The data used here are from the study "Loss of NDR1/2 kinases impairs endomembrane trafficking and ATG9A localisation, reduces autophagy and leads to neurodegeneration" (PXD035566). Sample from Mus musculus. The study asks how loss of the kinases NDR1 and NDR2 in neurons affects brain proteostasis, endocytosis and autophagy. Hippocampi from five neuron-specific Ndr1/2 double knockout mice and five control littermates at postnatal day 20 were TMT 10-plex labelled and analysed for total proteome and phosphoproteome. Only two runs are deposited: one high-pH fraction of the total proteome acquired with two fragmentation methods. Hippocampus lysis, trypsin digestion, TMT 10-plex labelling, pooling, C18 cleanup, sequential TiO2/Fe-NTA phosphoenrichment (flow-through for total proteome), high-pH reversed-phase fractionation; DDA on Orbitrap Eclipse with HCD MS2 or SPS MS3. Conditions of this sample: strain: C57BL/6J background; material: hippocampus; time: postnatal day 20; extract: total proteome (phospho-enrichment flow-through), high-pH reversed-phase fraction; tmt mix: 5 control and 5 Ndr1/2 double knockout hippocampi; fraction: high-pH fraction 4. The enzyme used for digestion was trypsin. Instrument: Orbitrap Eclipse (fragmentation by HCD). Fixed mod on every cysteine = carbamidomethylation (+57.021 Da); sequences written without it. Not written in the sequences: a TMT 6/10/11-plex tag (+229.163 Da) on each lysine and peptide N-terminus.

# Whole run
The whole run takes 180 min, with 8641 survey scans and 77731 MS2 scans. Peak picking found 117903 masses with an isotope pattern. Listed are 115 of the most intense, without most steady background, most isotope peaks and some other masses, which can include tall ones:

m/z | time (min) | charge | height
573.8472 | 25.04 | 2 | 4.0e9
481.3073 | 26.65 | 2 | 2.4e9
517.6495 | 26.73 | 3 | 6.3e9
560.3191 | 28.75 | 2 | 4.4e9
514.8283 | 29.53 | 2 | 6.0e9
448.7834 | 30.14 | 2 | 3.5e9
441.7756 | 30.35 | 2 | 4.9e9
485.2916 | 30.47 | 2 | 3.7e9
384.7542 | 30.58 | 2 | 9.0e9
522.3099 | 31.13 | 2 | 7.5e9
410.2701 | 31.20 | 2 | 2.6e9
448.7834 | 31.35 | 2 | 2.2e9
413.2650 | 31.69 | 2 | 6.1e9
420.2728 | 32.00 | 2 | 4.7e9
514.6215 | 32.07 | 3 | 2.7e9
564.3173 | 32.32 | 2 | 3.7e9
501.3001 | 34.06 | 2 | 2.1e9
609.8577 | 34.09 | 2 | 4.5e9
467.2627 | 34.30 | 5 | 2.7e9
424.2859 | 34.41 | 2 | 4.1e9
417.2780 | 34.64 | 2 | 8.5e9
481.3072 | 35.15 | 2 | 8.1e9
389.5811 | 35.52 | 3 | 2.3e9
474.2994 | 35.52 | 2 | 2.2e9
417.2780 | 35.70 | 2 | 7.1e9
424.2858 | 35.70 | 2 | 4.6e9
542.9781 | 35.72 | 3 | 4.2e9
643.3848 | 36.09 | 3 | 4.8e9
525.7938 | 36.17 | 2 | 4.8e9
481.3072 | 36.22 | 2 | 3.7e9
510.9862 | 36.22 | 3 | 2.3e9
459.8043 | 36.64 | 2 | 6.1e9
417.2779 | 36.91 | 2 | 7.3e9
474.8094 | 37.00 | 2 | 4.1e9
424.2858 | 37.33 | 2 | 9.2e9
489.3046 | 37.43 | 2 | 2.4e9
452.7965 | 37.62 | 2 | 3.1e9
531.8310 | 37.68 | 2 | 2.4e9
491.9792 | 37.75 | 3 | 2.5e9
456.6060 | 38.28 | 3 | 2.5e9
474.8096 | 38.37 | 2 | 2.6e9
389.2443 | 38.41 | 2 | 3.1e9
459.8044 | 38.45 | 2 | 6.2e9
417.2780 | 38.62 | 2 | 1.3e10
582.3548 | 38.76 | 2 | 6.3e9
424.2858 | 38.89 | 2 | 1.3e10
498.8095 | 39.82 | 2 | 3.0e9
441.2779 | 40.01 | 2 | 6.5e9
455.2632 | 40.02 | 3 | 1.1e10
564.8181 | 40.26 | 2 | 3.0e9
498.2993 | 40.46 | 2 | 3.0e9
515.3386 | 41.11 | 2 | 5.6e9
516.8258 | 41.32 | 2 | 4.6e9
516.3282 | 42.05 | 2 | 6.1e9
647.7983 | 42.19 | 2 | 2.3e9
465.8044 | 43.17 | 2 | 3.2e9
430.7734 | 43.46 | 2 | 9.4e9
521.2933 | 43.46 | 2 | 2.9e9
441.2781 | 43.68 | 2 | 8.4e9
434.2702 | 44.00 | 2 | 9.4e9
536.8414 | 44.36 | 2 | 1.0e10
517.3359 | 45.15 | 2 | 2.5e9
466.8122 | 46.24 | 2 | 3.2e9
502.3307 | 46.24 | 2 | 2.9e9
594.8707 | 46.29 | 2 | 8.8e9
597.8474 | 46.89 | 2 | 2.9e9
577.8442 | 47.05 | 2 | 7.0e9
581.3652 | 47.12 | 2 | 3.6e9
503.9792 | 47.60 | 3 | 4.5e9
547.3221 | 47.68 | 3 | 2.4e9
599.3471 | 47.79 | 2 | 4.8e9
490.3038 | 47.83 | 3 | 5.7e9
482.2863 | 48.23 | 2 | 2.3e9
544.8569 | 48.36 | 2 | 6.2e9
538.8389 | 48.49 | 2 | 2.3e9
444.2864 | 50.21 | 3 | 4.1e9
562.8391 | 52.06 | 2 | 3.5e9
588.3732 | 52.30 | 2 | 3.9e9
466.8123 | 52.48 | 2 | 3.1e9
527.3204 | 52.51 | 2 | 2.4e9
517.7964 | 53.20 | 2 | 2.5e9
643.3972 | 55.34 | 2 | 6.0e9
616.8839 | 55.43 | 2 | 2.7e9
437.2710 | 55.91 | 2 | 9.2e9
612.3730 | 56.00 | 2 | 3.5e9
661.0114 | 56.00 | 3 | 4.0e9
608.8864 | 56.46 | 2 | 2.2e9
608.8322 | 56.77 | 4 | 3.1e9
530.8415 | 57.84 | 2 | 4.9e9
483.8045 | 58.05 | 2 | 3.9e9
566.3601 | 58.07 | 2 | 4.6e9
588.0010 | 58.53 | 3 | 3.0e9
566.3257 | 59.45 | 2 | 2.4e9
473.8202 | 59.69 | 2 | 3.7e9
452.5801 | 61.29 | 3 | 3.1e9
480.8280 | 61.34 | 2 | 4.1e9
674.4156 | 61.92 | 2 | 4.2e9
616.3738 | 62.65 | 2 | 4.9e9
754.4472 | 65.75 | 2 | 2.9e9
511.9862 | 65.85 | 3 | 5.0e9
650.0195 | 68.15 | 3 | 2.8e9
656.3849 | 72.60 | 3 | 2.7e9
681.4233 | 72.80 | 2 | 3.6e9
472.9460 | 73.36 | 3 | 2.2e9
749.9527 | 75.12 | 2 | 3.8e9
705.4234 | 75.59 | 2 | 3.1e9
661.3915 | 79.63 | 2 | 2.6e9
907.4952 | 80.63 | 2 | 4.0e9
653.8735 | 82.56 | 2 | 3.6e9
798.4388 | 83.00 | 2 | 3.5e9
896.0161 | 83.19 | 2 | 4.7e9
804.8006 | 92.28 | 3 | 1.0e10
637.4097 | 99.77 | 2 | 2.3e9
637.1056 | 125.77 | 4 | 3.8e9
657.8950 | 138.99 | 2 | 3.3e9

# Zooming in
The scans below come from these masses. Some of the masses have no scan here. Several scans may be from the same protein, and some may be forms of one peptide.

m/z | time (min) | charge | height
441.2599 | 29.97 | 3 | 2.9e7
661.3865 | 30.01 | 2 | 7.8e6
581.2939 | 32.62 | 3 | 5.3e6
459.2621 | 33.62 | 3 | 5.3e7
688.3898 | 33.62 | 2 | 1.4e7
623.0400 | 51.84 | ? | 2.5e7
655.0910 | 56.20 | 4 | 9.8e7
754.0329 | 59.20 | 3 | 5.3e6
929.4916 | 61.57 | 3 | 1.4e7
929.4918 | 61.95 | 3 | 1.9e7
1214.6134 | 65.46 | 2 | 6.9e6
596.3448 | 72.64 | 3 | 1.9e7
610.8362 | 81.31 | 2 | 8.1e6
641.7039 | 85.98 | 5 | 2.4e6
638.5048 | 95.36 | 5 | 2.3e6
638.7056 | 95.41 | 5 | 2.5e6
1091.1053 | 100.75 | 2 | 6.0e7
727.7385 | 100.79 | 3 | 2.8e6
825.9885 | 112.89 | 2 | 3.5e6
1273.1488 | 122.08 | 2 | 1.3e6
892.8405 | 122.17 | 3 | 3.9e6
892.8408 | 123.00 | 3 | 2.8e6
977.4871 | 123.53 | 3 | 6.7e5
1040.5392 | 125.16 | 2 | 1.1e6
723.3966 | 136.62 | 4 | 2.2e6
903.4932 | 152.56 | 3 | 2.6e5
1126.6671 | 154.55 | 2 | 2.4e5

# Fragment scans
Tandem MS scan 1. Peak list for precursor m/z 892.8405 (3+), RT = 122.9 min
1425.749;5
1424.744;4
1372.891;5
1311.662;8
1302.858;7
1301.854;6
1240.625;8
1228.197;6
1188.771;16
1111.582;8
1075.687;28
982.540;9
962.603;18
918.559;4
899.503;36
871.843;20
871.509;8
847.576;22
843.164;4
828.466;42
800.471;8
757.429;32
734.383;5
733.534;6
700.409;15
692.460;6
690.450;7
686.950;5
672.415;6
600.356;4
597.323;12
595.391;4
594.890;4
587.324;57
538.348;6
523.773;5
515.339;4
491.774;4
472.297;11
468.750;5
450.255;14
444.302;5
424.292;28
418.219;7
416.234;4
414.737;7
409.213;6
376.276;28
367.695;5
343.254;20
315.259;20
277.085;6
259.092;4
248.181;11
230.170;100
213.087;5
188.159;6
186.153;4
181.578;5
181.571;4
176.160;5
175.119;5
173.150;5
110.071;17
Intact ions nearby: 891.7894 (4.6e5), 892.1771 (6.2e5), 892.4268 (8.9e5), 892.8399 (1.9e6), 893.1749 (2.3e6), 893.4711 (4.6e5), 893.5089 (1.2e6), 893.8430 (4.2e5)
Sequence: IQSDLTSHEISLEEMKK at M+1, probability 0.55
From: Dystrophin (Dmd, P11531), if the peptide is right
Fragment matches: 376.276 (y(1)+ +K); 733.534 (y(2)+ +K); 343.254 (b(1)+ +I); 315.259 (a(1)+); 110.071 (immonium H); 230.170 (cleaved tag)

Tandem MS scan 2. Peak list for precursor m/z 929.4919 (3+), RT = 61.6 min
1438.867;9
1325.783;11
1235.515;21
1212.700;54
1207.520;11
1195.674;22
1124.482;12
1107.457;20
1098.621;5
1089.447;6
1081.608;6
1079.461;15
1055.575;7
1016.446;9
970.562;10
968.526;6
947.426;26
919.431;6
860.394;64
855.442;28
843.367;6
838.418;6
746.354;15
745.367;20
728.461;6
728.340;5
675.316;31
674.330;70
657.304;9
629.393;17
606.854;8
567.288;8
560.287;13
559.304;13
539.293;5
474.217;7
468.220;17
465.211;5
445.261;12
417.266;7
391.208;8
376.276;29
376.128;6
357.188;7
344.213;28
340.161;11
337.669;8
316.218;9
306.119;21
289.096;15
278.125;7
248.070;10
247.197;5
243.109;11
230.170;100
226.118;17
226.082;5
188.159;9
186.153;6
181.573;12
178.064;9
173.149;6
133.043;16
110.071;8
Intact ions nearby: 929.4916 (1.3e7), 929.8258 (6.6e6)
Sequence: NTNDAN[+0.9840]SCQIIIPQNQVNRK, probability 0.95
From: Rab GDP dissociation inhibitor alpha (Gdi1, P50396) (or a close relative)
Fragment matches: 376.276 (y(1)+ +K); 1212.700 (y(8)+); 606.854 (y(8)++); 1325.783 (y(9)+ +I); 1438.867 (y(10)+ +I); 344.213 (b(1)+ +N); 445.261 (b(2)+ +T); 559.304 (b(3)+ +N); 674.330 (b(4)+ +D); 745.367 (b(5)+ +A); 860.394 (b(6)+ +N[+0.9840]); 947.426 (b(7)+ +S); 1107.457 (b(8)+ +C); 1235.515 (b(9)+ +Q); 629.393 (y(3)-NH3+); 728.461 (y(4)-NH3+); 970.562 (y(6)-NH3+); 1098.621 (y(7)-NH3+); 1195.674 (y(8)-NH3+); 657.304 (b(4)-NH3+); 728.340 (b(5)-NH3+); 843.367 (b(6)-NH3+); 1089.447 (b(8)-H2O+); 316.218 (a(1)+); 417.266 (a(2)+); 919.431 (a(7)+); 1079.461 (a(8)+); 1207.520 (a(9)+); 226.118 (int PQ); 243.109 (int QN); 248.070 (int SC); 289.096 (int CQ); 340.161 (int PQN); 376.128 (int SCQ); 468.220 (int PQNQ); 567.288 (int PQNQV); 133.043 (immonium C(cam)); 230.170 (cleaved tag)

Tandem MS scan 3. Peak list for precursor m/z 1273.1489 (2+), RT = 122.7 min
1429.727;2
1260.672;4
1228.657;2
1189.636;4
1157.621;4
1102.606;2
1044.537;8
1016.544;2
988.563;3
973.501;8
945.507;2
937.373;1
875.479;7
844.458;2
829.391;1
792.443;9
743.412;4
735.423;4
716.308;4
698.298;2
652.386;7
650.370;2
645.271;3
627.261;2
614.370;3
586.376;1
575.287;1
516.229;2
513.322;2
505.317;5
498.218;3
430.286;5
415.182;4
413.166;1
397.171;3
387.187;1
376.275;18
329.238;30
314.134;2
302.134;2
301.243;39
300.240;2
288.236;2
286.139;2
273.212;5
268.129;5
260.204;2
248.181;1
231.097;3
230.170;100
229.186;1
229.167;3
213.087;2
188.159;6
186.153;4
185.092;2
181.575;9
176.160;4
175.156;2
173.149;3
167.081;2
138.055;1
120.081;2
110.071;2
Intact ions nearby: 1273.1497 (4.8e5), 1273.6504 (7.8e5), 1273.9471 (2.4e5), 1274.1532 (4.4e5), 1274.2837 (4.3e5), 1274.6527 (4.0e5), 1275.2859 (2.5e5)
Sequence: VPSTETEALASNLM[+15.9949]GM[+15.9949]FEK, probability 0.99
From: Rab GDP dissociation inhibitor alpha (Gdi1, P50396)
Fragment matches: 376.275 (y(1)+ +K); 505.317 (y(2)+ +E); 652.386 (y(3)+ +F); 329.238 (b(1)+ +V); 513.322 (b(3)+ +PS); 614.370 (b(4)+ +T); 743.412 (b(5)+ +E); 844.458 (b(6)+ +T); 973.501 (b(7)+ +E); 1044.537 (b(8)+ +A); 1157.621 (b(9)+ +L); 1228.657 (b(10)+ +A); 1429.727 (b(12)+ +SN); 735.423 (y(4)-CH4SO+); 792.443 (y(5)-CH4SO+); 301.243 (a(1)+); 586.376 (a(4)+); 945.507 (a(7)+); 1016.544 (a(8)+); 268.129 (int PST-H2O); 286.139 (int PST); 302.134 (int TEA); 415.182 (int PSTE); 516.229 (int PSTET); 645.271 (int PSTETE); 120.081 (immonium F); 230.170 (cleaved tag)

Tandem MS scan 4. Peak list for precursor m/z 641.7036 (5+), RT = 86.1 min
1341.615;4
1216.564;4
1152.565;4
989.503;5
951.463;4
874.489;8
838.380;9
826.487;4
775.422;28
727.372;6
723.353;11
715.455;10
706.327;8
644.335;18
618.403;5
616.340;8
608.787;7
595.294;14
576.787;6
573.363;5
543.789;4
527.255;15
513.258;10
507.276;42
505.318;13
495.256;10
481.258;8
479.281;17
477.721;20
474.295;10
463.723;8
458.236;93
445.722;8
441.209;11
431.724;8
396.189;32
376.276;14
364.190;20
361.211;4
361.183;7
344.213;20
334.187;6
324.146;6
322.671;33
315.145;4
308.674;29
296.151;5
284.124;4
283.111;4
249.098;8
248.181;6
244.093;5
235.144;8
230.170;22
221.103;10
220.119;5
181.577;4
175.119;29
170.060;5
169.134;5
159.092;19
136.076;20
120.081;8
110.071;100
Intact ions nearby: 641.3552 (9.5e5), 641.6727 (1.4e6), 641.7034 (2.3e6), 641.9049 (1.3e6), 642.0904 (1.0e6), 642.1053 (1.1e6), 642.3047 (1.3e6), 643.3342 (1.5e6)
Sequence: NYHM[+15.9949]YVYPVHWQFNELDQHPADR, probability 0.99
From: SPARC-like protein 1 (Sparcl1, P70663)
Fragment matches: 175.119 (y(1)+ +R); 361.183 (y(3)+ +AD); 458.236 (y(4)+ +P); 595.294 (y(5)+ +H); 723.353 (y(6)+ +Q); 838.380 (y(7)+ +D); 951.463 (y(8)+ +L); 1341.615 (y(11)+ +FNE); 344.213 (b(1)+ +N); 507.276 (b(2)+ +Y); 644.335 (b(3)+ +H); 322.671 (b(3)++); 396.189 (b(4)++ +M[+15.9949]); 477.721 (b(5)++ +Y); 527.255 (b(6)++ +V); 1216.564 (b(7)+ +Y); 608.787 (b(7)++); 441.209 (y(4)-NH3+); 706.327 (y(6)-NH3+); 727.372 (b(4)-CH4SO+); 989.503 (b(6)-CH4SO+); 1152.565 (b(7)-CH4SO+); 479.281 (a(2)+); 616.340 (a(3)+); 244.093 (int NE); 284.124 (int PAD); 296.151 (int HW-CO); 315.145 (int WQ); 324.146 (int HW); 334.187 (int PVH); 110.071 (immonium H); 120.081 (immonium F); 136.076 (immonium Y); 159.092 (immonium W); 230.170 (cleaved tag)

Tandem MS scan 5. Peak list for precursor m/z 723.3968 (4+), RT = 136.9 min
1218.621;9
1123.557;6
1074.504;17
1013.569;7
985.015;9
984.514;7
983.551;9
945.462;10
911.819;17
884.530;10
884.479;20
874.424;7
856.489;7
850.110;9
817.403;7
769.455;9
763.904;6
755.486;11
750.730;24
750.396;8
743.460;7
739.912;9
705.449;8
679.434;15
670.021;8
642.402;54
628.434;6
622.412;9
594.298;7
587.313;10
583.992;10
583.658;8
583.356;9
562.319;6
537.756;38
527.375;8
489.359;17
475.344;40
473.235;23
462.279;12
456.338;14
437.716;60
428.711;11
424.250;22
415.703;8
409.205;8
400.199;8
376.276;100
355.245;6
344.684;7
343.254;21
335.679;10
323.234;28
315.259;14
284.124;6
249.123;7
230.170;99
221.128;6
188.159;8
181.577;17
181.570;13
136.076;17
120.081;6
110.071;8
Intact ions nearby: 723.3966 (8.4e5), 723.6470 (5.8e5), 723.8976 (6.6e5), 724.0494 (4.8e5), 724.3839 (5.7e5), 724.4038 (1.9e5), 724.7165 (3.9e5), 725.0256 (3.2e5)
Sequence: ILADLEEENRNLQAEYDRLK, probability 0.99
From: Dystrophin (Dmd, P11531)
Fragment matches: 376.276 (y(1)+ +K); 489.359 (y(2)+ +L); 323.234 (y(3)++ +R); 462.279 (y(5)++ +YD); 562.319 (y(7)++ +AE); 739.912 (y(10)++ +NLQ); 583.658 (y(12)+++ +NR); 750.396 (y(16)+++); 850.110 (y(19)+++ +LAD); 343.254 (b(1)+ +I); 456.338 (b(2)+ +L); 527.375 (b(3)+ +A); 642.402 (b(4)+ +D); 755.486 (b(5)+ +L); 884.530 (b(6)+ +E); 1013.569 (b(7)+ +E); 763.904 (b(11)++); 884.479 (b(13)++ +LQ); 984.514 (b(15)++ +AE); 1123.557 (b(17)++ +YD); 628.434 (y(3)-NH3+); 743.460 (y(4)-NH3+); 315.259 (a(1)+); 136.076 (immonium Y); 230.170 (cleaved tag); 583.992 (y(12)+++ isotope); 985.015 (b(15)++ isotope)

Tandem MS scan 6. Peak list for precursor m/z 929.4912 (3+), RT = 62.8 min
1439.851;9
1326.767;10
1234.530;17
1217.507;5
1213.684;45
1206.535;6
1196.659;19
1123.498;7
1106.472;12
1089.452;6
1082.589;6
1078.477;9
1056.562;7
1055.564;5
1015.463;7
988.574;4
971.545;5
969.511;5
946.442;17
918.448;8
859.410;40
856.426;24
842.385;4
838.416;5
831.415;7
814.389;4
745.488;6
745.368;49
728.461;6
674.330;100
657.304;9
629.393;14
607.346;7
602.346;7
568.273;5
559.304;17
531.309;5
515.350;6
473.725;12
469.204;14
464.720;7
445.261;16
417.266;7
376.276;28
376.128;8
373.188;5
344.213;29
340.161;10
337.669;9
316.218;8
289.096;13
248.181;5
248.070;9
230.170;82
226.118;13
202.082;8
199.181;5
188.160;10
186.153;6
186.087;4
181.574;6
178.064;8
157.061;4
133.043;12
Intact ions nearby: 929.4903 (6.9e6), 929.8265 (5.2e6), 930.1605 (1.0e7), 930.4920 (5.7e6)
The same precursor as scan 2. A modification may sit on another residue here, which would move the fragments between the two sites. The peaks in common include scan 2's b(1)+, b(2)+, b(3)+, b(4)+, b(5)+ and y(1)+.
Sequence: NTNDANSCQIIIPQNQ[+0.9840]VNRK, probability 0.65 / NTNDANSCQIIIPQN[+0.9840]QVNRK, probability 0.30
Positional isomers that this scan does not fully resolve.
From: Rab GDP dissociation inhibitor alpha (Gdi1, P50396) (or a close relative)
Fragment matches (first sequence): 376.276 (y(1)+ +K); 745.488 (y(4)+ +VNR); 988.574 (y(6)+ +NQ[+0.9840]); 1213.684 (y(8)+ +PQ); 607.346 (y(8)++); 1326.767 (y(9)+ +I); 1439.851 (y(10)+ +I); 344.213 (b(1)+ +N); 445.261 (b(2)+ +T); 559.304 (b(3)+ +N); 674.330 (b(4)+ +D); 745.368 (b(5)+ +A); 859.410 (b(6)+ +N); 946.442 (b(7)+ +S); 1106.472 (b(8)+ +C); 1234.530 (b(9)+ +Q); 515.350 (y(2)-NH3+); 629.393 (y(3)-NH3+); 728.461 (y(4)-NH3+); 971.545 (y(6)-NH3+); 1196.659 (y(8)-NH3+); 657.304 (b(4)-NH3+); 842.385 (b(6)-NH3+); 1089.452 (b(8)-NH3+); 1217.507 (b(9)-NH3+); 316.218 (a(1)+); 417.266 (a(2)+); 531.309 (a(3)+); 831.415 (a(6)+); 918.448 (a(7)+); 1078.477 (a(8)+); 1206.535 (a(9)+); 186.087 (int AN); 202.082 (int NS); 226.118 (int PQ); 248.070 (int SC); 289.096 (int CQ); 340.161 (int PQN); 376.128 (int SCQ); 469.204 (int PQNQ[+0.9840]); 568.273 (int PQNQ[+0.9840]V); 133.043 (immonium C(cam)); 230.170 (cleaved tag)

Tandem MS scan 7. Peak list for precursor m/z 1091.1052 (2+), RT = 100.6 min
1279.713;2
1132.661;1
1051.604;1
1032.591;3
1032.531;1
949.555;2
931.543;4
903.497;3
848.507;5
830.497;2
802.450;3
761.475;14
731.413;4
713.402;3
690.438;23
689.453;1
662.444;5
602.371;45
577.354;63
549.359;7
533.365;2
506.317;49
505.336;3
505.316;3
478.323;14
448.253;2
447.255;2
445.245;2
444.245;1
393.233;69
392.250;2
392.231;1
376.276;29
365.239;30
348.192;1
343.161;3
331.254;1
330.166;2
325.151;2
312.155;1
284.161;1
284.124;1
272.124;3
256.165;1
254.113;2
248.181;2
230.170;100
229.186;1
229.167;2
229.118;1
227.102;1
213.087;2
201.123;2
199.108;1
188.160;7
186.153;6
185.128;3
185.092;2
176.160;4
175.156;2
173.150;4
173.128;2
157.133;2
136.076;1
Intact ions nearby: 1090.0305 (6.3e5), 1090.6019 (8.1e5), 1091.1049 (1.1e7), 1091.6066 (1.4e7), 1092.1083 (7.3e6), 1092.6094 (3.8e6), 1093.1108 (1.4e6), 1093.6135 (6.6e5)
Sequence: YIAIASTTVETAEPEK, probability 0.99
From: Rab GDP dissociation inhibitor alpha (Gdi1, P50396)
Fragment matches: 376.276 (y(1)+ +K); 505.316 (y(2)+ +E); 602.371 (y(3)+ +P); 731.413 (y(4)+ +E); 802.450 (y(5)+ +A); 903.497 (y(6)+ +T); 1032.531 (y(7)+ +E); 393.233 (b(1)+ +Y); 506.317 (b(2)+ +I); 577.354 (b(3)+ +A); 690.438 (b(4)+ +I); 761.475 (b(5)+ +A); 848.507 (b(6)+ +S); 949.555 (b(7)+ +T); 713.402 (y(4)-H2O+); 830.497 (b(6)-H2O+); 931.543 (b(7)-H2O+); 1032.591 (b(8)-H2O+); 365.239 (a(1)+); 478.323 (a(2)+); 549.359 (a(3)+); 662.444 (a(4)+); 157.133 (int IA-CO); 173.128 (int TV-CO); 185.128 (int IA); 199.108 (int EP-CO); 201.123 (int TV); 227.102 (int EP); 229.118 (int VE); 256.165 (int AIA); 312.155 (int TVE-H2O); 330.166 (int TVE); 136.076 (immonium Y); 230.170 (cleaved tag)

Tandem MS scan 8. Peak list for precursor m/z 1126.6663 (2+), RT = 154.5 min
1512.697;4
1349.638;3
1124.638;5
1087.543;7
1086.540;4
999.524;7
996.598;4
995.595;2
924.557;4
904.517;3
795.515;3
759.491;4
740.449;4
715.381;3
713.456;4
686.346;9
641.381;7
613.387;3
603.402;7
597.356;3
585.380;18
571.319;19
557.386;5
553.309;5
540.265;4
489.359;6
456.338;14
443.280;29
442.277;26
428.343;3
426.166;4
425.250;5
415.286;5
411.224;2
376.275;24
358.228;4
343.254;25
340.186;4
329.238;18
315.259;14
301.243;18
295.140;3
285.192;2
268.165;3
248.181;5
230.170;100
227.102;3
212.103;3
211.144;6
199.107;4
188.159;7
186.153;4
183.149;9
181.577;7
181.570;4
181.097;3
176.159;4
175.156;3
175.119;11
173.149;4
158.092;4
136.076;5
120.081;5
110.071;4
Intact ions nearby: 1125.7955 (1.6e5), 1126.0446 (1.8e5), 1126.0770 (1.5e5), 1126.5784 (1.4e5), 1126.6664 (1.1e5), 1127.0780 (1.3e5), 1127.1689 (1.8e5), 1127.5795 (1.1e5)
Sequence: LLEPLEAEIQQGVNLK, probability 0.99
From: Dystrophin (Dmd, P11531)
Fragment matches: 376.275 (y(1)+ +K); 489.359 (y(2)+ +L); 603.402 (y(3)+ +N); 759.491 (y(5)+ +GV); 343.254 (b(1)+ +L); 456.338 (b(2)+ +L); 585.380 (b(3)+ +E); 795.515 (b(5)+ +PL); 924.557 (b(6)+ +E); 995.595 (b(7)+ +A); 1124.638 (b(8)+ +E); 315.259 (a(1)+); 428.343 (a(2)+); 557.386 (a(3)+); 340.186 (int LEP); 411.224 (int PLEA); 540.265 (int PLEAE); 230.170 (cleaved tag)

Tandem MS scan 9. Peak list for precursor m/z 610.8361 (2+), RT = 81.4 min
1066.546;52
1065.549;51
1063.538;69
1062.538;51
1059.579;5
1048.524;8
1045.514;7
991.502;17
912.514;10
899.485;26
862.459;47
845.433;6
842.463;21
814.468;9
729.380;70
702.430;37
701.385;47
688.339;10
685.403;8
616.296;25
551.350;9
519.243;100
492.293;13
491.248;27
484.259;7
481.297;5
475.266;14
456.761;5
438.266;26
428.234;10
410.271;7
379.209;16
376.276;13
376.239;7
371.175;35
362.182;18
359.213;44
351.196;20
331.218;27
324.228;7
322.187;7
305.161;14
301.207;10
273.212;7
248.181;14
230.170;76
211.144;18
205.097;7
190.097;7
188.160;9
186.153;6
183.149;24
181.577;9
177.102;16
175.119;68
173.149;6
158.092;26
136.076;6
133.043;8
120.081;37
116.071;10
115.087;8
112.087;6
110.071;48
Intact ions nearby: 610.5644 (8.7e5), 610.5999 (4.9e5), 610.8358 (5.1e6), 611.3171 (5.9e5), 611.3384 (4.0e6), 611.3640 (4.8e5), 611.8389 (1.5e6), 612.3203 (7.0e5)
Sequence: ECPIIGFR, probability 0.99
From: Dystrophin (Dmd, P11531)
Fragment matches: 175.119 (y(1)+ +R); 322.187 (y(2)+ +F); 379.209 (y(3)+ +G); 492.293 (y(4)+ +I); 702.430 (y(6)+ +PI); 862.459 (y(7)+ +C); 359.213 (b(1)+ +E); 519.243 (b(2)+ +C); 616.296 (b(3)+ +P); 729.380 (b(4)+ +I); 842.463 (b(5)+ +I); 899.485 (b(6)+ +G); 158.092 (y(1)-NH3+); 305.161 (y(2)-NH3+); 362.182 (y(3)-NH3+); 475.266 (y(4)-NH3+); 685.403 (y(6)-NH3+); 845.433 (y(7)-NH3+); 331.218 (a(1)+); 491.248 (a(2)+); 701.385 (a(4)+); 814.468 (a(5)+); 177.102 (int GF-CO); 183.149 (int PI-CO); 205.097 (int GF); 211.144 (int PI); 324.228 (int PII); 371.175 (int CPI); 484.259 (int CPII); 112.087 (immonium R-NH3); 120.081 (immonium F); 133.043 (immonium C(cam)); 230.170 (cleaved tag)

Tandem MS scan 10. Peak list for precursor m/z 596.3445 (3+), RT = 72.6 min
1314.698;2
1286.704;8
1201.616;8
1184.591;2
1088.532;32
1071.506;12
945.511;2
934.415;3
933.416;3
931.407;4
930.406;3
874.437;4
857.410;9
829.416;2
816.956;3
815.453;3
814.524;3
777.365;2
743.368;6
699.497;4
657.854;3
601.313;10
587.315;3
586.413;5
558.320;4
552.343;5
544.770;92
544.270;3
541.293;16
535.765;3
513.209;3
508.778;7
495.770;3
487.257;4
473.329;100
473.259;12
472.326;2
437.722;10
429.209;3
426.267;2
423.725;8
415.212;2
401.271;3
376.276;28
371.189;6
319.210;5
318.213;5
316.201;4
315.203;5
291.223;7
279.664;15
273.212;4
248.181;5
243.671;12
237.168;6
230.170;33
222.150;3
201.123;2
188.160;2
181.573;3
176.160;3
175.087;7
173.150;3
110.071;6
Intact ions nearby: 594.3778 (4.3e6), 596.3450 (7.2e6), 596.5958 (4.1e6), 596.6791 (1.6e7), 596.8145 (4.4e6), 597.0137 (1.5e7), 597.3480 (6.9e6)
Sequence: GRDW[+15.9949]NVDLIPK, probability 0.75
From: Rab GDP dissociation inhibitor alpha (Gdi1, P50396) (or a close relative), if the peptide is right
Fragment matches: 376.276 (y(1)+ +K); 473.329 (y(2)+ +P); 237.168 (y(2)++); 586.413 (y(3)+ +I); 699.497 (y(4)+ +L); 814.524 (y(5)+ +D); 222.150 (b(2)++ +GR); 558.320 (b(3)+ +D); 279.664 (b(3)++); 874.437 (b(5)+ +W[+15.9949]N); 437.722 (b(5)++); 487.257 (b(6)++ +V); 1088.532 (b(7)+ +D); 544.770 (b(7)++); 1201.616 (b(8)+ +L); 601.313 (b(8)++); 1314.698 (b(9)+ +I); 657.854 (b(9)++); 426.267 (b(2)-NH3+); 541.293 (b(3)-NH3+); 743.368 (b(4)-NH3+); 857.410 (b(5)-NH3+); 429.209 (b(5)-NH3++); 1071.506 (b(7)-NH3+); 535.765 (b(7)-H2O++); 1184.591 (b(8)-NH3+); 1286.704 (a(9)+); 230.170 (cleaved tag)

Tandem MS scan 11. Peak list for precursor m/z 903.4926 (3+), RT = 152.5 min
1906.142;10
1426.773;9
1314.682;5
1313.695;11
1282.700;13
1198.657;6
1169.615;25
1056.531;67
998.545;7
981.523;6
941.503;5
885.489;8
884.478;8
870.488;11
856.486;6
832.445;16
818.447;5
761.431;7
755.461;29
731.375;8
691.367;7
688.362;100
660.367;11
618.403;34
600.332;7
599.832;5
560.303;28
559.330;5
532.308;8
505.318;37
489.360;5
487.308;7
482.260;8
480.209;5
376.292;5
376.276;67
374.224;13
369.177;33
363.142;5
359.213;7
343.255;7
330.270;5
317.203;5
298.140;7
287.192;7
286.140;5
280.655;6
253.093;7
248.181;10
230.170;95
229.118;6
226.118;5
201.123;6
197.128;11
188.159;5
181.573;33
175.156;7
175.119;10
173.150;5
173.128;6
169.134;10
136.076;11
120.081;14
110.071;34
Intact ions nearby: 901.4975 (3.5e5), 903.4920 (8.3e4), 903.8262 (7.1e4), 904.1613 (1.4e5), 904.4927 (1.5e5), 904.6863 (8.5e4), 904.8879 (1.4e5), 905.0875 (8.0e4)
Sequence: GSWQPVGDLLIDSLQDHLEK, probability 0.99
From: Dystrophin (Dmd, P11531)
Fragment matches: 376.276 (y(1)+ +K); 505.318 (y(2)+ +E); 618.403 (y(3)+ +L); 755.461 (y(4)+ +H); 870.488 (y(5)+ +D); 998.545 (y(6)+ +Q); 1198.657 (y(8)+ +SL); 599.832 (y(8)++); 1313.695 (y(9)+ +D); 1426.773 (y(10)+ +I); 287.192 (b(1)+ +G); 374.224 (b(2)+ +S); 560.303 (b(3)+ +W); 688.362 (b(4)+ +Q); 884.478 (b(6)+ +PV); 941.503 (b(7)+ +G); 1056.531 (b(8)+ +D); 1169.615 (b(9)+ +L); 1282.700 (b(10)+ +L); 487.308 (y(2)-H2O+); 981.523 (y(6)-NH3+); 761.431 (y(11)-H2O++); 532.308 (a(3)+); 660.367 (a(4)+); 856.486 (a(6)+); 169.134 (int PV-CO); 173.128 (int SL-CO); 197.128 (int PV); 201.123 (int SL); 226.118 (int QP); 229.118 (int DL); 253.093 (int DH); 286.140 (int GDL); 369.177 (int PVGD); 482.260 (int PVGDL); 110.071 (immonium H); 230.170 (cleaved tag); 600.332 (y(8)++ isotope); 885.489 (b(6)+ isotope)

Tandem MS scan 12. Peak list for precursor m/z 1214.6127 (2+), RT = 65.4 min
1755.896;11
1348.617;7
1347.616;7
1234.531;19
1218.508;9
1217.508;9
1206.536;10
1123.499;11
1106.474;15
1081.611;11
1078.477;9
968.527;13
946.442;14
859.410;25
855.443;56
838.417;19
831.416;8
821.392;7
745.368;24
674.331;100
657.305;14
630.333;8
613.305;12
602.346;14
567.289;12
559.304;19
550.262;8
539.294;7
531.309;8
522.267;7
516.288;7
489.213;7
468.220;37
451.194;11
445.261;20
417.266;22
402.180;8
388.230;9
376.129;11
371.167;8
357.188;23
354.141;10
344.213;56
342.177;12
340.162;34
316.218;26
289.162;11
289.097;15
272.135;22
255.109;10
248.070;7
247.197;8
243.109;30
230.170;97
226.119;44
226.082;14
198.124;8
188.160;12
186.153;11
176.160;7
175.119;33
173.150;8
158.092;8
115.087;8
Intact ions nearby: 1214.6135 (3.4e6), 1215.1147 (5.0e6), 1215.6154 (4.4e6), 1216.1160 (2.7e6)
Against scan 2, the neutral mass is about 358.24 Da lighter. Shared peaks include that scan's b(1)+, b(2)+, b(3)+, b(4)+ and b(5)+.
Sequence: NTNDANSCQIIIPQNQVNR, probability 0.99
From: Rab GDP dissociation inhibitor alpha (Gdi1, P50396) (or a close relative)
Fragment matches: 175.119 (y(1)+ +R); 289.162 (y(2)+ +N); 388.230 (y(3)+ +V); 516.288 (y(4)+ +Q); 630.333 (y(5)+ +N); 855.443 (y(7)+ +PQ); 968.527 (y(8)+ +I); 1081.611 (y(9)+ +I); 344.213 (b(1)+ +N); 445.261 (b(2)+ +T); 559.304 (b(3)+ +N); 674.331 (b(4)+ +D); 745.368 (b(5)+ +A); 859.410 (b(6)+ +N); 946.442 (b(7)+ +S); 1106.474 (b(8)+ +C); 1234.531 (b(9)+ +Q); 1347.616 (b(10)+ +I); 158.092 (y(1)-NH3+); 272.135 (y(2)-NH3+); 613.305 (y(5)-NH3+); 838.417 (y(7)-NH3+); 657.305 (b(4)-NH3+); 1217.508 (b(9)-NH3+); 316.218 (a(1)+); 417.266 (a(2)+); 531.309 (a(3)+); 831.416 (a(6)+); 1078.477 (a(8)+); 1206.536 (a(9)+); 198.124 (int PQ-CO); 226.119 (int PQ); 243.109 (int QN); 248.070 (int SC); 289.097 (int CQ); 340.162 (int PQN); 342.177 (int NQV); 371.167 (int QNQ); 376.129 (int SCQ); 402.180 (int CQI); 468.220 (int PQNQ); 489.213 (int SCQI); 567.289 (int PQNQV); 230.170 (cleaved tag); 1218.508 (b(9)-NH3+ isotope); 1348.617 (b(10)+ isotope)

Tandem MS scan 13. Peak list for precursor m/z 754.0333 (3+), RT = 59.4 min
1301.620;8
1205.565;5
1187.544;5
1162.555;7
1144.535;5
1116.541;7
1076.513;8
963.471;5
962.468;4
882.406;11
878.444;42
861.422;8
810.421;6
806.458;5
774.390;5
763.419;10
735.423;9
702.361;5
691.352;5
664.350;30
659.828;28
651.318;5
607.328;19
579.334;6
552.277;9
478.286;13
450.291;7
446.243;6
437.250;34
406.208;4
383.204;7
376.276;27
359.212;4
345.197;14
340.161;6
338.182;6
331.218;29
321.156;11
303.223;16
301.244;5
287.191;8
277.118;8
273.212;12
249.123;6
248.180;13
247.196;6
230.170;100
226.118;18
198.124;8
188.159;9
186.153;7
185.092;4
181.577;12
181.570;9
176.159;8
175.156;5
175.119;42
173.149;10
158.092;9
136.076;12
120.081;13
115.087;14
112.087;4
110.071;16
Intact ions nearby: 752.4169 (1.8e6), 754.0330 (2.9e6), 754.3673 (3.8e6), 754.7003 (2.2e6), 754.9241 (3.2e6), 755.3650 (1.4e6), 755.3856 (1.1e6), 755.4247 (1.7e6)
Sequence: TFEGVDPQNTSM[+15.9949]RDVYR, probability 0.99
From: Rab GDP dissociation inhibitor alpha (Gdi1, P50396)
Fragment matches: 175.119 (y(1)+ +R); 338.182 (y(2)+ +Y); 437.250 (y(3)+ +V); 552.277 (y(4)+ +D); 331.218 (b(1)+ +T); 478.286 (b(2)+ +F); 607.328 (b(3)+ +E); 664.350 (b(4)+ +G); 763.419 (b(5)+ +V); 878.444 (b(6)+ +D); 158.092 (y(1)-NH3+); 321.156 (y(2)-NH3+); 691.352 (y(5)-NH3+); 1301.620 (b(10)-NH3+); 303.223 (a(1)+); 450.291 (a(2)+); 579.334 (a(3)+); 735.423 (a(5)+); 198.124 (int PQ-CO); 226.118 (int PQ); 249.123 (int FE-CO); 277.118 (int FE); 340.161 (int PQN); 112.087 (immonium R-NH3); 120.081 (immonium F); 136.076 (immonium Y); 230.170 (cleaved tag)

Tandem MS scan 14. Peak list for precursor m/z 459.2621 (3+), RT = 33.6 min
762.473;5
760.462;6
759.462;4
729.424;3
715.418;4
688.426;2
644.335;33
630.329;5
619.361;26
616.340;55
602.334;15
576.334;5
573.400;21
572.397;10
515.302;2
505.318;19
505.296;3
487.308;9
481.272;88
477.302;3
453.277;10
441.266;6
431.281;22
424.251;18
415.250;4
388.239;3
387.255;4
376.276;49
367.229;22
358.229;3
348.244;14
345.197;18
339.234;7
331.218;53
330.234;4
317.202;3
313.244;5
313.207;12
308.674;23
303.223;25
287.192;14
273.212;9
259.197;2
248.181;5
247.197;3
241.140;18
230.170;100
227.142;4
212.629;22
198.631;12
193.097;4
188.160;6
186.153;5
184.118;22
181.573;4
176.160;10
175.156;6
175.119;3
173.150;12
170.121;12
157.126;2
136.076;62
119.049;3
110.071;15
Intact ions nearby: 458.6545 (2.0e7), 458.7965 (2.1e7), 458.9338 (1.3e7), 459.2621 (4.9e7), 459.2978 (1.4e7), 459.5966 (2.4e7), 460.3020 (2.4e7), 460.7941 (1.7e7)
Sequence: HGGYLNEK, probability 0.99
From: SPARC-like protein 1 (Sparcl1, P70663)
Fragment matches: 376.276 (y(1)+ +K); 505.318 (y(2)+ +E); 619.361 (y(3)+ +N); 367.229 (b(1)+ +H); 184.118 (b(1)++); 424.251 (b(2)+ +G); 212.629 (b(2)++); 481.272 (b(3)+ +G); 241.140 (b(3)++); 644.335 (b(4)+ +Y); 487.308 (y(2)-H2O+); 602.334 (y(3)-NH3+); 715.418 (y(4)-NH3+); 339.234 (a(1)+); 453.277 (a(3)+); 616.340 (a(4)+); 110.071 (immonium H); 136.076 (immonium Y); 230.170 (cleaved tag)

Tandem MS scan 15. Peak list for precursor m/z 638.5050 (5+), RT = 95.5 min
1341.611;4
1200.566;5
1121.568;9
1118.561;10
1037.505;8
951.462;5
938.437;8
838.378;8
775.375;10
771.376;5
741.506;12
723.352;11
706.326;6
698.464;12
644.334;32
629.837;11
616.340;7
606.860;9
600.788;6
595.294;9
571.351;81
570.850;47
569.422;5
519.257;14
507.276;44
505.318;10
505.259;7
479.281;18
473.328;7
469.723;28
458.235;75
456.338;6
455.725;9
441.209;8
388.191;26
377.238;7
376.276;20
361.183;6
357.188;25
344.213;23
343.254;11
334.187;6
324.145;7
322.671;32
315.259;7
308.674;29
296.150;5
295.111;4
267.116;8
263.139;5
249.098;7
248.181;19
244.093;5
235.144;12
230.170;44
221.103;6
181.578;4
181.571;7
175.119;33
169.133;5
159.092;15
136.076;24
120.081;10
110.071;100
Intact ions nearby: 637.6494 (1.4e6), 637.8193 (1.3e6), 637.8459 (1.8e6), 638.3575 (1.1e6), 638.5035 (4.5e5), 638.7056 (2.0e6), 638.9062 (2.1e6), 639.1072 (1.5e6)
Against scan 4, the neutral mass is about 15.99 Da lighter. The peaks in common include scan 4's y(1)+, y(3)+, y(4)+, y(5)+, y(6)+, y(7)+, y(8)+ and y(11)+. Moved by the same mass, divided by the ion's charge: scan 4's b(4)++ to 388.191, b(5)++ to 469.723, b(6)++ to 519.257, b(7)+ to 1200.566, b(7)++ to 600.788.
Sequence: NYHMYVYPVHWQFNELDQHPADR, probability 0.99
From: SPARC-like protein 1 (Sparcl1, P70663)
Fragment matches: 175.119 (y(1)+ +R); 361.183 (y(3)+ +AD); 458.235 (y(4)+ +P); 595.294 (y(5)+ +H); 723.352 (y(6)+ +Q); 838.378 (y(7)+ +D); 951.462 (y(8)+ +L); 1341.611 (y(11)+ +FNE); 344.213 (b(1)+ +N); 507.276 (b(2)+ +Y); 644.334 (b(3)+ +H); 322.671 (b(3)++); 775.375 (b(4)+ +M); 388.191 (b(4)++); 938.437 (b(5)+ +Y); 469.723 (b(5)++); 1037.505 (b(6)+ +V); 519.257 (b(6)++); 1200.566 (b(7)+ +Y); 600.788 (b(7)++); 441.209 (y(4)-NH3+); 706.326 (y(6)-NH3+); 479.281 (a(2)+); 616.340 (a(3)+); 235.144 (int YV-CO); 244.093 (int NE); 263.139 (int YV); 267.116 (int MY-CO); 295.111 (int MY); 296.150 (int HW-CO); 324.145 (int HW); 334.187 (int PVH); 110.071 (immonium H); 120.081 (immonium F); 136.076 (immonium Y); 159.092 (immonium W); 230.170 (cleaved tag)

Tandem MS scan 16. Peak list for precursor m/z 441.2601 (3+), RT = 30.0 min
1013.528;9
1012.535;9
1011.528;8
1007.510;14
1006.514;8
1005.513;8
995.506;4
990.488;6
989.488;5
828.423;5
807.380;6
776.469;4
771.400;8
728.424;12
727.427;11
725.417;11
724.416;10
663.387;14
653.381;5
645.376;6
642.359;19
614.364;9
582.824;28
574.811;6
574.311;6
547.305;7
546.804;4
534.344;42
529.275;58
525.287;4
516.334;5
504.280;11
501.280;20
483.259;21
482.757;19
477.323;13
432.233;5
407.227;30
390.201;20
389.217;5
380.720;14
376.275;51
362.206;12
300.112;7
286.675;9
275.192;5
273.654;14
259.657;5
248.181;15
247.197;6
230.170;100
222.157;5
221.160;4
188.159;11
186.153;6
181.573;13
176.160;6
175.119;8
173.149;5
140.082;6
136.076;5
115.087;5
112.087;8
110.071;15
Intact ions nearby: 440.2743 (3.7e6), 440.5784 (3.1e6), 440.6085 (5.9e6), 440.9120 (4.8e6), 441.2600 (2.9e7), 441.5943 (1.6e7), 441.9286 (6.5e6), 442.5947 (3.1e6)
Sequence: CRLEGTK, probability 0.99
From: SPARC-like protein 1 (Sparcl1, P70663)
Fragment matches: 376.275 (y(1)+ +K); 477.323 (y(2)+ +T); 534.344 (y(3)+ +G); 663.387 (y(4)+ +E); 776.469 (y(5)+ +L); 390.201 (b(1)+ +C); 273.654 (b(2)++ +R); 516.334 (y(3)-H2O+); 645.376 (y(4)-H2O+); 529.275 (b(2)-NH3+); 642.359 (b(3)-NH3+); 771.400 (b(4)-NH3+); 828.423 (b(5)-NH3+); 362.206 (a(1)+); 112.087 (immonium R-NH3); 230.170 (cleaved tag)

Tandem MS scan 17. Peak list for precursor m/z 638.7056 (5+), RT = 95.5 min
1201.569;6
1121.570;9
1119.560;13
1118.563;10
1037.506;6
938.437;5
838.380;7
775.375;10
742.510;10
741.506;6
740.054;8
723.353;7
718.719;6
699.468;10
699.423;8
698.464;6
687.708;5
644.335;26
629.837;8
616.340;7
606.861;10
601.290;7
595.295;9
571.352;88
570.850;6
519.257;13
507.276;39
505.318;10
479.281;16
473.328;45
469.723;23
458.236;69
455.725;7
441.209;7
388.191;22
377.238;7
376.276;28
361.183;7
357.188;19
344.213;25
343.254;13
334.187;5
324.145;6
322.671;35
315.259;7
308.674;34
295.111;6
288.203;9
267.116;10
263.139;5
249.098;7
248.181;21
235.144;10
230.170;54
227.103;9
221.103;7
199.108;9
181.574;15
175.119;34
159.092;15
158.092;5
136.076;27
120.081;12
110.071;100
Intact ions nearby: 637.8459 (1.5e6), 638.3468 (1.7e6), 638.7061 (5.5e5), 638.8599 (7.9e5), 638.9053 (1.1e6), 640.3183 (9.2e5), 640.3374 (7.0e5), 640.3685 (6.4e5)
Sequence: NYHMYVYPVHWQFNELDQHPADR at M+1, probability 0.99
From: SPARC-like protein 1 (Sparcl1, P70663)
Fragment matches: 175.119 (y(1)+ +R); 361.183 (y(3)+ +AD); 458.236 (y(4)+ +P); 595.295 (y(5)+ +H); 723.353 (y(6)+ +Q); 838.380 (y(7)+ +D); 344.213 (b(1)+ +N); 507.276 (b(2)+ +Y); 644.335 (b(3)+ +H); 322.671 (b(3)++); 775.375 (b(4)+ +M); 388.191 (b(4)++); 938.437 (b(5)+ +Y); 469.723 (b(5)++); 1037.506 (b(6)+ +V); 519.257 (b(6)++); 158.092 (y(1)-NH3+); 441.209 (y(4)-NH3+); 479.281 (a(2)+); 616.340 (a(3)+); 235.144 (int YV-CO); 263.139 (int YV); 267.116 (int MY-CO); 295.111 (int MY); 324.145 (int HW); 334.187 (int PVH); 110.071 (immonium H); 120.081 (immonium F); 136.076 (immonium Y); 159.092 (immonium W); 230.170 (cleaved tag)

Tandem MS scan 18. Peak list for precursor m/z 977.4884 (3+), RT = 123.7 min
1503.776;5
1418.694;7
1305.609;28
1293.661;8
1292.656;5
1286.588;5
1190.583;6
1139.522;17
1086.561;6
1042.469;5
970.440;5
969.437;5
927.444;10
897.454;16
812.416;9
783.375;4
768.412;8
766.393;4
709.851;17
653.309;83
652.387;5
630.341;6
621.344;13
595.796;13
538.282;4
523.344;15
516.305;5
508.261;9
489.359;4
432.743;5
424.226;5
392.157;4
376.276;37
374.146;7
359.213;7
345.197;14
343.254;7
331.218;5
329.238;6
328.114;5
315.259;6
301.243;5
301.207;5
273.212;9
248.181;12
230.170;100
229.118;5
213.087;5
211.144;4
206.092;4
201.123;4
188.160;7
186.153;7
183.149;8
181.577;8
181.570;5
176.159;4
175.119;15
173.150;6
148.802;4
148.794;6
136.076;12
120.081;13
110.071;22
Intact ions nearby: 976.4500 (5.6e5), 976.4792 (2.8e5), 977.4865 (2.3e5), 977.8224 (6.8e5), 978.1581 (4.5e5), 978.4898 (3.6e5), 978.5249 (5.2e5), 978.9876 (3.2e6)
Sequence: DRTSGTVEDDLIIFPDDCEFK, probability 0.99
From: Proteasomal ubiquitin receptor ADRM1 (Adrm1, Q9JKV1)
Fragment matches: 376.276 (y(1)+ +K); 523.344 (y(2)+ +F); 652.387 (y(3)+ +E); 812.416 (y(4)+ +C); 927.444 (y(5)+ +D); 1042.469 (y(6)+ +D); 1139.522 (y(7)+ +P); 1286.588 (y(8)+ +F); 345.197 (b(1)+ +D); 424.226 (b(6)++); 538.282 (b(8)++ +VE); 1190.583 (b(9)+ +D); 595.796 (b(9)++); 1305.609 (b(10)+ +D); 653.309 (b(10)++); 1418.694 (b(11)+ +L); 709.851 (b(11)++); 766.393 (b(12)++ +I); 201.123 (int TV); 213.087 (int PD); 229.118 (int VE); 328.114 (int PDD); 120.081 (immonium F); 230.170 (cleaved tag)
Looks chimeric with: DYIFEVM[+15.9949]DCSMPLIGEHQVEDR (3+, m/z 976.78): 175.119 (y(1)+); 508.261 (b(2)+); 621.344 (b(3)+); 768.412 (b(4)+); 783.375 (y(6)+); 897.454 (b(5)+); 969.437 (y(8)+); 1292.656 (y(11)+)

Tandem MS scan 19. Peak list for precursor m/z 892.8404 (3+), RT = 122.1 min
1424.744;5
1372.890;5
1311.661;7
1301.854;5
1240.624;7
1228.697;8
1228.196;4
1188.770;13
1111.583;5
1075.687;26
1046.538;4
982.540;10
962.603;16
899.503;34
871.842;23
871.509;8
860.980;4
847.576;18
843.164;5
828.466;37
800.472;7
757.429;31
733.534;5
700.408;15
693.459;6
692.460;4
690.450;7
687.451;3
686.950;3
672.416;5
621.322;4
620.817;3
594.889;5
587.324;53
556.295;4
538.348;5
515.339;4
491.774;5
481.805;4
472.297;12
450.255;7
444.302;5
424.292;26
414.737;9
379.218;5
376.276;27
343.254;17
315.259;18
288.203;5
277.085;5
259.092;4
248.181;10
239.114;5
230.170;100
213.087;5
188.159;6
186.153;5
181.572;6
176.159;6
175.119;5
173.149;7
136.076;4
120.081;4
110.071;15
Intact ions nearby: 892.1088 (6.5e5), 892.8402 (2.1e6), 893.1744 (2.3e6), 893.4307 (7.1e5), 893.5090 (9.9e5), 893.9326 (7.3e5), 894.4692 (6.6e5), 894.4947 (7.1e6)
Sequence: IQSDLTSHEISLEEMKK at M+1, probability 0.25
From: Dystrophin (Dmd, P11531), if the peptide is right
Fragment matches: 376.276 (y(1)+ +K); 733.534 (y(2)+ +K); 343.254 (b(1)+ +I); 1111.583 (b(8)+); 556.295 (b(8)++); 1240.624 (b(9)+ +E); 620.817 (b(9)++); 315.259 (a(1)+); 110.071 (immonium H); 230.170 (cleaved tag); 621.322 (b(9)++ isotope)

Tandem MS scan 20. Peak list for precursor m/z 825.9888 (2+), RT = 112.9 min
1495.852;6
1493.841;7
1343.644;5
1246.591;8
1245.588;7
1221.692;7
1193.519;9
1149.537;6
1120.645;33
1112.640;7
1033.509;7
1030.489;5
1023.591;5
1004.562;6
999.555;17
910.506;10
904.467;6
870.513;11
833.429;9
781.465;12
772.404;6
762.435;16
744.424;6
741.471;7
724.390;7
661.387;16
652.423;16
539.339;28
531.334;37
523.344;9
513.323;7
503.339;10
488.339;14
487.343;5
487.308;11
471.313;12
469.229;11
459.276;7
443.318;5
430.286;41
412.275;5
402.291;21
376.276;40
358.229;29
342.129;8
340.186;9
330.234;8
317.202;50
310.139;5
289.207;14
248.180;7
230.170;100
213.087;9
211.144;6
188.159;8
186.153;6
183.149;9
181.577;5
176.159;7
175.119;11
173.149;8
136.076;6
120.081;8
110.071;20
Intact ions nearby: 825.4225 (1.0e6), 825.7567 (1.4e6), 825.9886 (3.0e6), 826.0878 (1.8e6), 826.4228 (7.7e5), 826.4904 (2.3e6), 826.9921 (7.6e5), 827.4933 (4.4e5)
Sequence: SITPLEELYK, probability 0.99
From: Rab GDP dissociation inhibitor alpha (Gdi1, P50396)
Fragment matches: 376.276 (y(1)+ +K); 539.339 (y(2)+ +Y); 652.423 (y(3)+ +L); 781.465 (y(4)+ +E); 910.506 (y(5)+ +E); 1023.591 (y(6)+ +L); 1120.645 (y(7)+ +P); 1221.692 (y(8)+ +T); 317.202 (b(1)+ +S); 430.286 (b(2)+ +I); 531.334 (b(3)+ +T); 741.471 (b(5)+ +PL); 870.513 (b(6)+ +E); 999.555 (b(7)+ +E); 1112.640 (b(8)+ +L); 412.275 (b(2)-H2O+); 513.323 (b(3)-H2O+); 289.207 (a(1)+); 402.291 (a(2)+); 503.339 (a(3)+); 183.149 (int PL-CO); 211.144 (int PL); 340.186 (int PLE); 469.229 (int PLEE); 136.076 (immonium Y); 230.170 (cleaved tag)

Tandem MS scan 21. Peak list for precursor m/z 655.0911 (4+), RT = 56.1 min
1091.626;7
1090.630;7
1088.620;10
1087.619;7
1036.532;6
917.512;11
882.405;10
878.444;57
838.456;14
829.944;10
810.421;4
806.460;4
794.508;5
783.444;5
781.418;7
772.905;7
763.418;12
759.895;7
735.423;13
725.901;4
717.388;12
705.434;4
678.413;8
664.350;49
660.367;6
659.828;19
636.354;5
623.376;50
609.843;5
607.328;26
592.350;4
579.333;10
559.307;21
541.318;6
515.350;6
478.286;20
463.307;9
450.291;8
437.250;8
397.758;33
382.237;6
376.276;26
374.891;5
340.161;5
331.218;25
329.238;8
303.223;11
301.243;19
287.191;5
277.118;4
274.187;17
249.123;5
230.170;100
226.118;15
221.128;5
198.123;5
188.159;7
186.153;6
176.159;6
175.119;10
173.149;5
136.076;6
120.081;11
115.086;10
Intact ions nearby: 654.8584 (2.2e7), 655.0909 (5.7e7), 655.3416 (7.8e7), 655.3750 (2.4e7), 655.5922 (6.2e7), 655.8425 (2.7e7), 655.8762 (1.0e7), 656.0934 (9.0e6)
Against scan 13, this peptide measures about 357.26 Da heavier. The peaks in common include scan 13's b(1)+, b(2)+, b(3)+, b(4)+, b(5)+ and b(6)+. Moved by the same mass: scan 13's y(3)+ to 794.508 (y(4)+ here).
Sequence: TFEGVDPQNTSM[+15.9949]RDVYRK, probability 0.90
From: Rab GDP dissociation inhibitor alpha (Gdi1, P50396)
Fragment matches: 376.276 (y(1)+ +K); 794.508 (y(4)+ +VYR); 397.758 (y(4)++); 331.218 (b(1)+ +T); 478.286 (b(2)+ +F); 607.328 (b(3)+ +E); 664.350 (b(4)+ +G); 763.418 (b(5)+ +V); 878.444 (b(6)+ +D); 515.350 (y(2)-NH3+); 678.413 (y(3)-NH3+); 303.223 (a(1)+); 450.291 (a(2)+); 579.333 (a(3)+); 636.354 (a(4)+); 735.423 (a(5)+); 340.161 (int PQN); 120.081 (immonium F); 136.076 (immonium Y); 230.170 (cleaved tag)

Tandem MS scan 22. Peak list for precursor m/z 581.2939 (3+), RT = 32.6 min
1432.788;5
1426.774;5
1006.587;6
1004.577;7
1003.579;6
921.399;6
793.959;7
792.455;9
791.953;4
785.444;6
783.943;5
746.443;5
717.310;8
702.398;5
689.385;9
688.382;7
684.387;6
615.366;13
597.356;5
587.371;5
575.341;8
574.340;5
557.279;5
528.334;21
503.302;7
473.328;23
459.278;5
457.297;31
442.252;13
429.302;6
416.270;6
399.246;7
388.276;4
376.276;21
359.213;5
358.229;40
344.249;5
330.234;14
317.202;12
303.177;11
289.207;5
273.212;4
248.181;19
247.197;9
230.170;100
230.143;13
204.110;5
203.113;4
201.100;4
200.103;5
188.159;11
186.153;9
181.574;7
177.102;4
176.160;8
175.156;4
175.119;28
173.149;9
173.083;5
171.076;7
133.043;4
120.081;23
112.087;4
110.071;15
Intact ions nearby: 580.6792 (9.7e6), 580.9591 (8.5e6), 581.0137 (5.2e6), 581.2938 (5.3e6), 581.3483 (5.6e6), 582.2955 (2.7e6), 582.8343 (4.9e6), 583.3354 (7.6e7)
Sequence: QVASSTGFCDQRR at M+1, probability 0.99
From: Dystrophin (Dmd, P11531)
Fragment matches: 175.119 (y(1)+ +R); 459.278 (y(3)+ +QR); 230.143 (y(3)++); 358.229 (b(1)+ +Q); 457.297 (b(2)+ +V); 528.334 (b(3)+ +A); 615.366 (b(4)+ +S); 702.398 (b(5)+ +S); 442.252 (y(3)-NH3+); 557.279 (y(4)-NH3+); 717.310 (y(5)-NH3+); 921.399 (y(7)-NH3+); 597.356 (b(4)-H2O+); 684.387 (b(5)-H2O+); 330.234 (a(1)+); 429.302 (a(2)+); 587.371 (a(4)+); 112.087 (immonium R-NH3); 120.081 (immonium F); 133.043 (immonium C(cam)); 230.170 (cleaved tag)

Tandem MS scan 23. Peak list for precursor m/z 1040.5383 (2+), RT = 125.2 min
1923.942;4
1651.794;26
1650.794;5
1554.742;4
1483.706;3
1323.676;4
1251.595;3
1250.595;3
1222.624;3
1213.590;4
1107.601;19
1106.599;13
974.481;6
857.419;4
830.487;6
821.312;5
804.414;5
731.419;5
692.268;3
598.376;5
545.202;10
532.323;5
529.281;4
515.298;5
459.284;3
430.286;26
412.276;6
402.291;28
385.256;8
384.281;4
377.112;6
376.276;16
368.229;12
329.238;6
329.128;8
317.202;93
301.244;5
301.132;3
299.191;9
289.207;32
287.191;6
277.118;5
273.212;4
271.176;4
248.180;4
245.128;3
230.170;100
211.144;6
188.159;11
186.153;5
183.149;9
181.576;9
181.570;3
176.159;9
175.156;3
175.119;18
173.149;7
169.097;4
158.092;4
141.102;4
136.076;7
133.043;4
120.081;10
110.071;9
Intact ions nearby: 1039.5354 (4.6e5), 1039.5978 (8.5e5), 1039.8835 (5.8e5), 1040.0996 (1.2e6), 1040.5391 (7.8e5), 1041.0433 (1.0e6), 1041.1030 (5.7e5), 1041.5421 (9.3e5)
Sequence: SIPACTDFEVAQFPLR, probability 0.99
From: SPARC-like protein 1 (Sparcl1, P70663)
Fragment matches: 175.119 (y(1)+ +R); 385.256 (y(3)+ +PL); 532.323 (y(4)+ +F); 731.419 (y(6)+ +AQ); 830.487 (y(7)+ +V); 1106.599 (y(9)+ +FE); 1650.794 (y(14)+); 317.202 (b(1)+ +S); 430.286 (b(2)+ +I); 598.376 (b(4)+ +PA); 974.481 (b(7)+ +CTD); 1250.595 (b(9)+ +FE); 158.092 (y(1)-NH3+); 271.176 (y(2)-NH3+); 368.229 (y(3)-NH3+); 515.298 (y(4)-NH3+); 412.276 (b(2)-H2O+); 289.207 (a(1)+); 402.291 (a(2)+); 141.102 (int PA-CO); 169.097 (int PA); 183.149 (int IP-CO); 211.144 (int IP); 245.128 (int FP); 277.118 (int FE); 329.128 (int PAC); 377.112 (int CTD); 545.202 (int PACTD); 692.268 (int PACTDF); 120.081 (immonium F); 133.043 (immonium C(cam)); 230.170 (cleaved tag); 1251.595 (b(9)+ isotope)

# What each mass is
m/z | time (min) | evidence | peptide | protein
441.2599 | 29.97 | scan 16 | CRLEGTK | Sparcl1
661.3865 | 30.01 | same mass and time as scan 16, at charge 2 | CRLEGTK | Sparcl1
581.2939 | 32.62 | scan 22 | QVASSTGFCDQRR at M+1 | Dmd
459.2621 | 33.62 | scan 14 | HGGYLNEK | Sparcl1
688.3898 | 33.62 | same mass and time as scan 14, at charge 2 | HGGYLNEK | Sparcl1
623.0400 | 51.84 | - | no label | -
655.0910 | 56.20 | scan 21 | TFEGVDPQNTSM[+15.9949]RDVYRK | Gdi1
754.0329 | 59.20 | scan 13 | TFEGVDPQNTSM[+15.9949]RDVYR | Gdi1
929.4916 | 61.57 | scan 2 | NTNDAN[+0.9840]SCQIIIPQNQVNRK | Gdi1 (or a close relative)
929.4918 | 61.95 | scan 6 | NTNDANSCQIIIPQNQ[+0.9840]VNRK (site uncertain) | Gdi1 (or a close relative)
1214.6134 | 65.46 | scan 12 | NTNDANSCQIIIPQNQVNR | Gdi1 (or a close relative)
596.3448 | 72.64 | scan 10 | GRDW[+15.9949]NVDLIPK (uncertain) | Gdi1 (or a close relative), if the peptide is right
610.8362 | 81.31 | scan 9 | ECPIIGFR | Dmd
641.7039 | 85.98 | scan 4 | NYHM[+15.9949]YVYPVHWQFNELDQHPADR | Sparcl1
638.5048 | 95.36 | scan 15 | NYHMYVYPVHWQFNELDQHPADR | Sparcl1
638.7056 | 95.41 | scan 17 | NYHMYVYPVHWQFNELDQHPADR at M+1 | Sparcl1
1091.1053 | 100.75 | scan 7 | YIAIASTTVETAEPEK | Gdi1
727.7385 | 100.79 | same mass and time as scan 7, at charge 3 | YIAIASTTVETAEPEK | Gdi1
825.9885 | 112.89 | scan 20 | SITPLEELYK | Gdi1
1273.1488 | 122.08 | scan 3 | VPSTETEALASNLM[+15.9949]GM[+15.9949]FEK | Gdi1
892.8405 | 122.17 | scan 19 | IQSDLTSHEISLEEMKK at M+1 (only a guess) | Dmd, if the peptide is right
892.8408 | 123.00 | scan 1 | IQSDLTSHEISLEEMKK at M+1 (uncertain) | Dmd, if the peptide is right
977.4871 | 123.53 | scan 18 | DRTSGTVEDDLIIFPDDCEFK | Adrm1
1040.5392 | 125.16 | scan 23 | SIPACTDFEVAQFPLR | Sparcl1
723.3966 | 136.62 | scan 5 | ILADLEEENRNLQAEYDRLK | Dmd
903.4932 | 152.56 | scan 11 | GSWQPVGDLLIDSLQDHLEK | Dmd
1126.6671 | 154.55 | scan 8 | LLEPLEAEIQQGVNLK | Dmd

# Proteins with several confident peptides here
- Scans 2, 3, 6, 7, 12, 13, 20 and 21: 7 peptides of Rab GDP dissociation inhibitor alpha (Gdi1, P50396). These scans cover residues 45-54, 119-137, 157-174, 310-329 and 349-364 of its 447 residues. 2 of the peptides could also come from a close relative. Scan 10 may belong here too.
- Scans 4, 14, 15, 16, 17 and 23: 4 peptides of SPARC-like protein 1 (Sparcl1, P70663). These scans cover residues 476-482, 497-512, 531-538 and 570-592 of its 650 residues.
- Scans 5, 8, 9, 11 and 22: 5 peptides of Dystrophin (Dmd, P11531). These scans cover residues 1795-1810, 2951-2970, 3214-3226, 3311-3318 and 3502-3521 of its 3678 residues. Scans 1 and 19 may belong here too.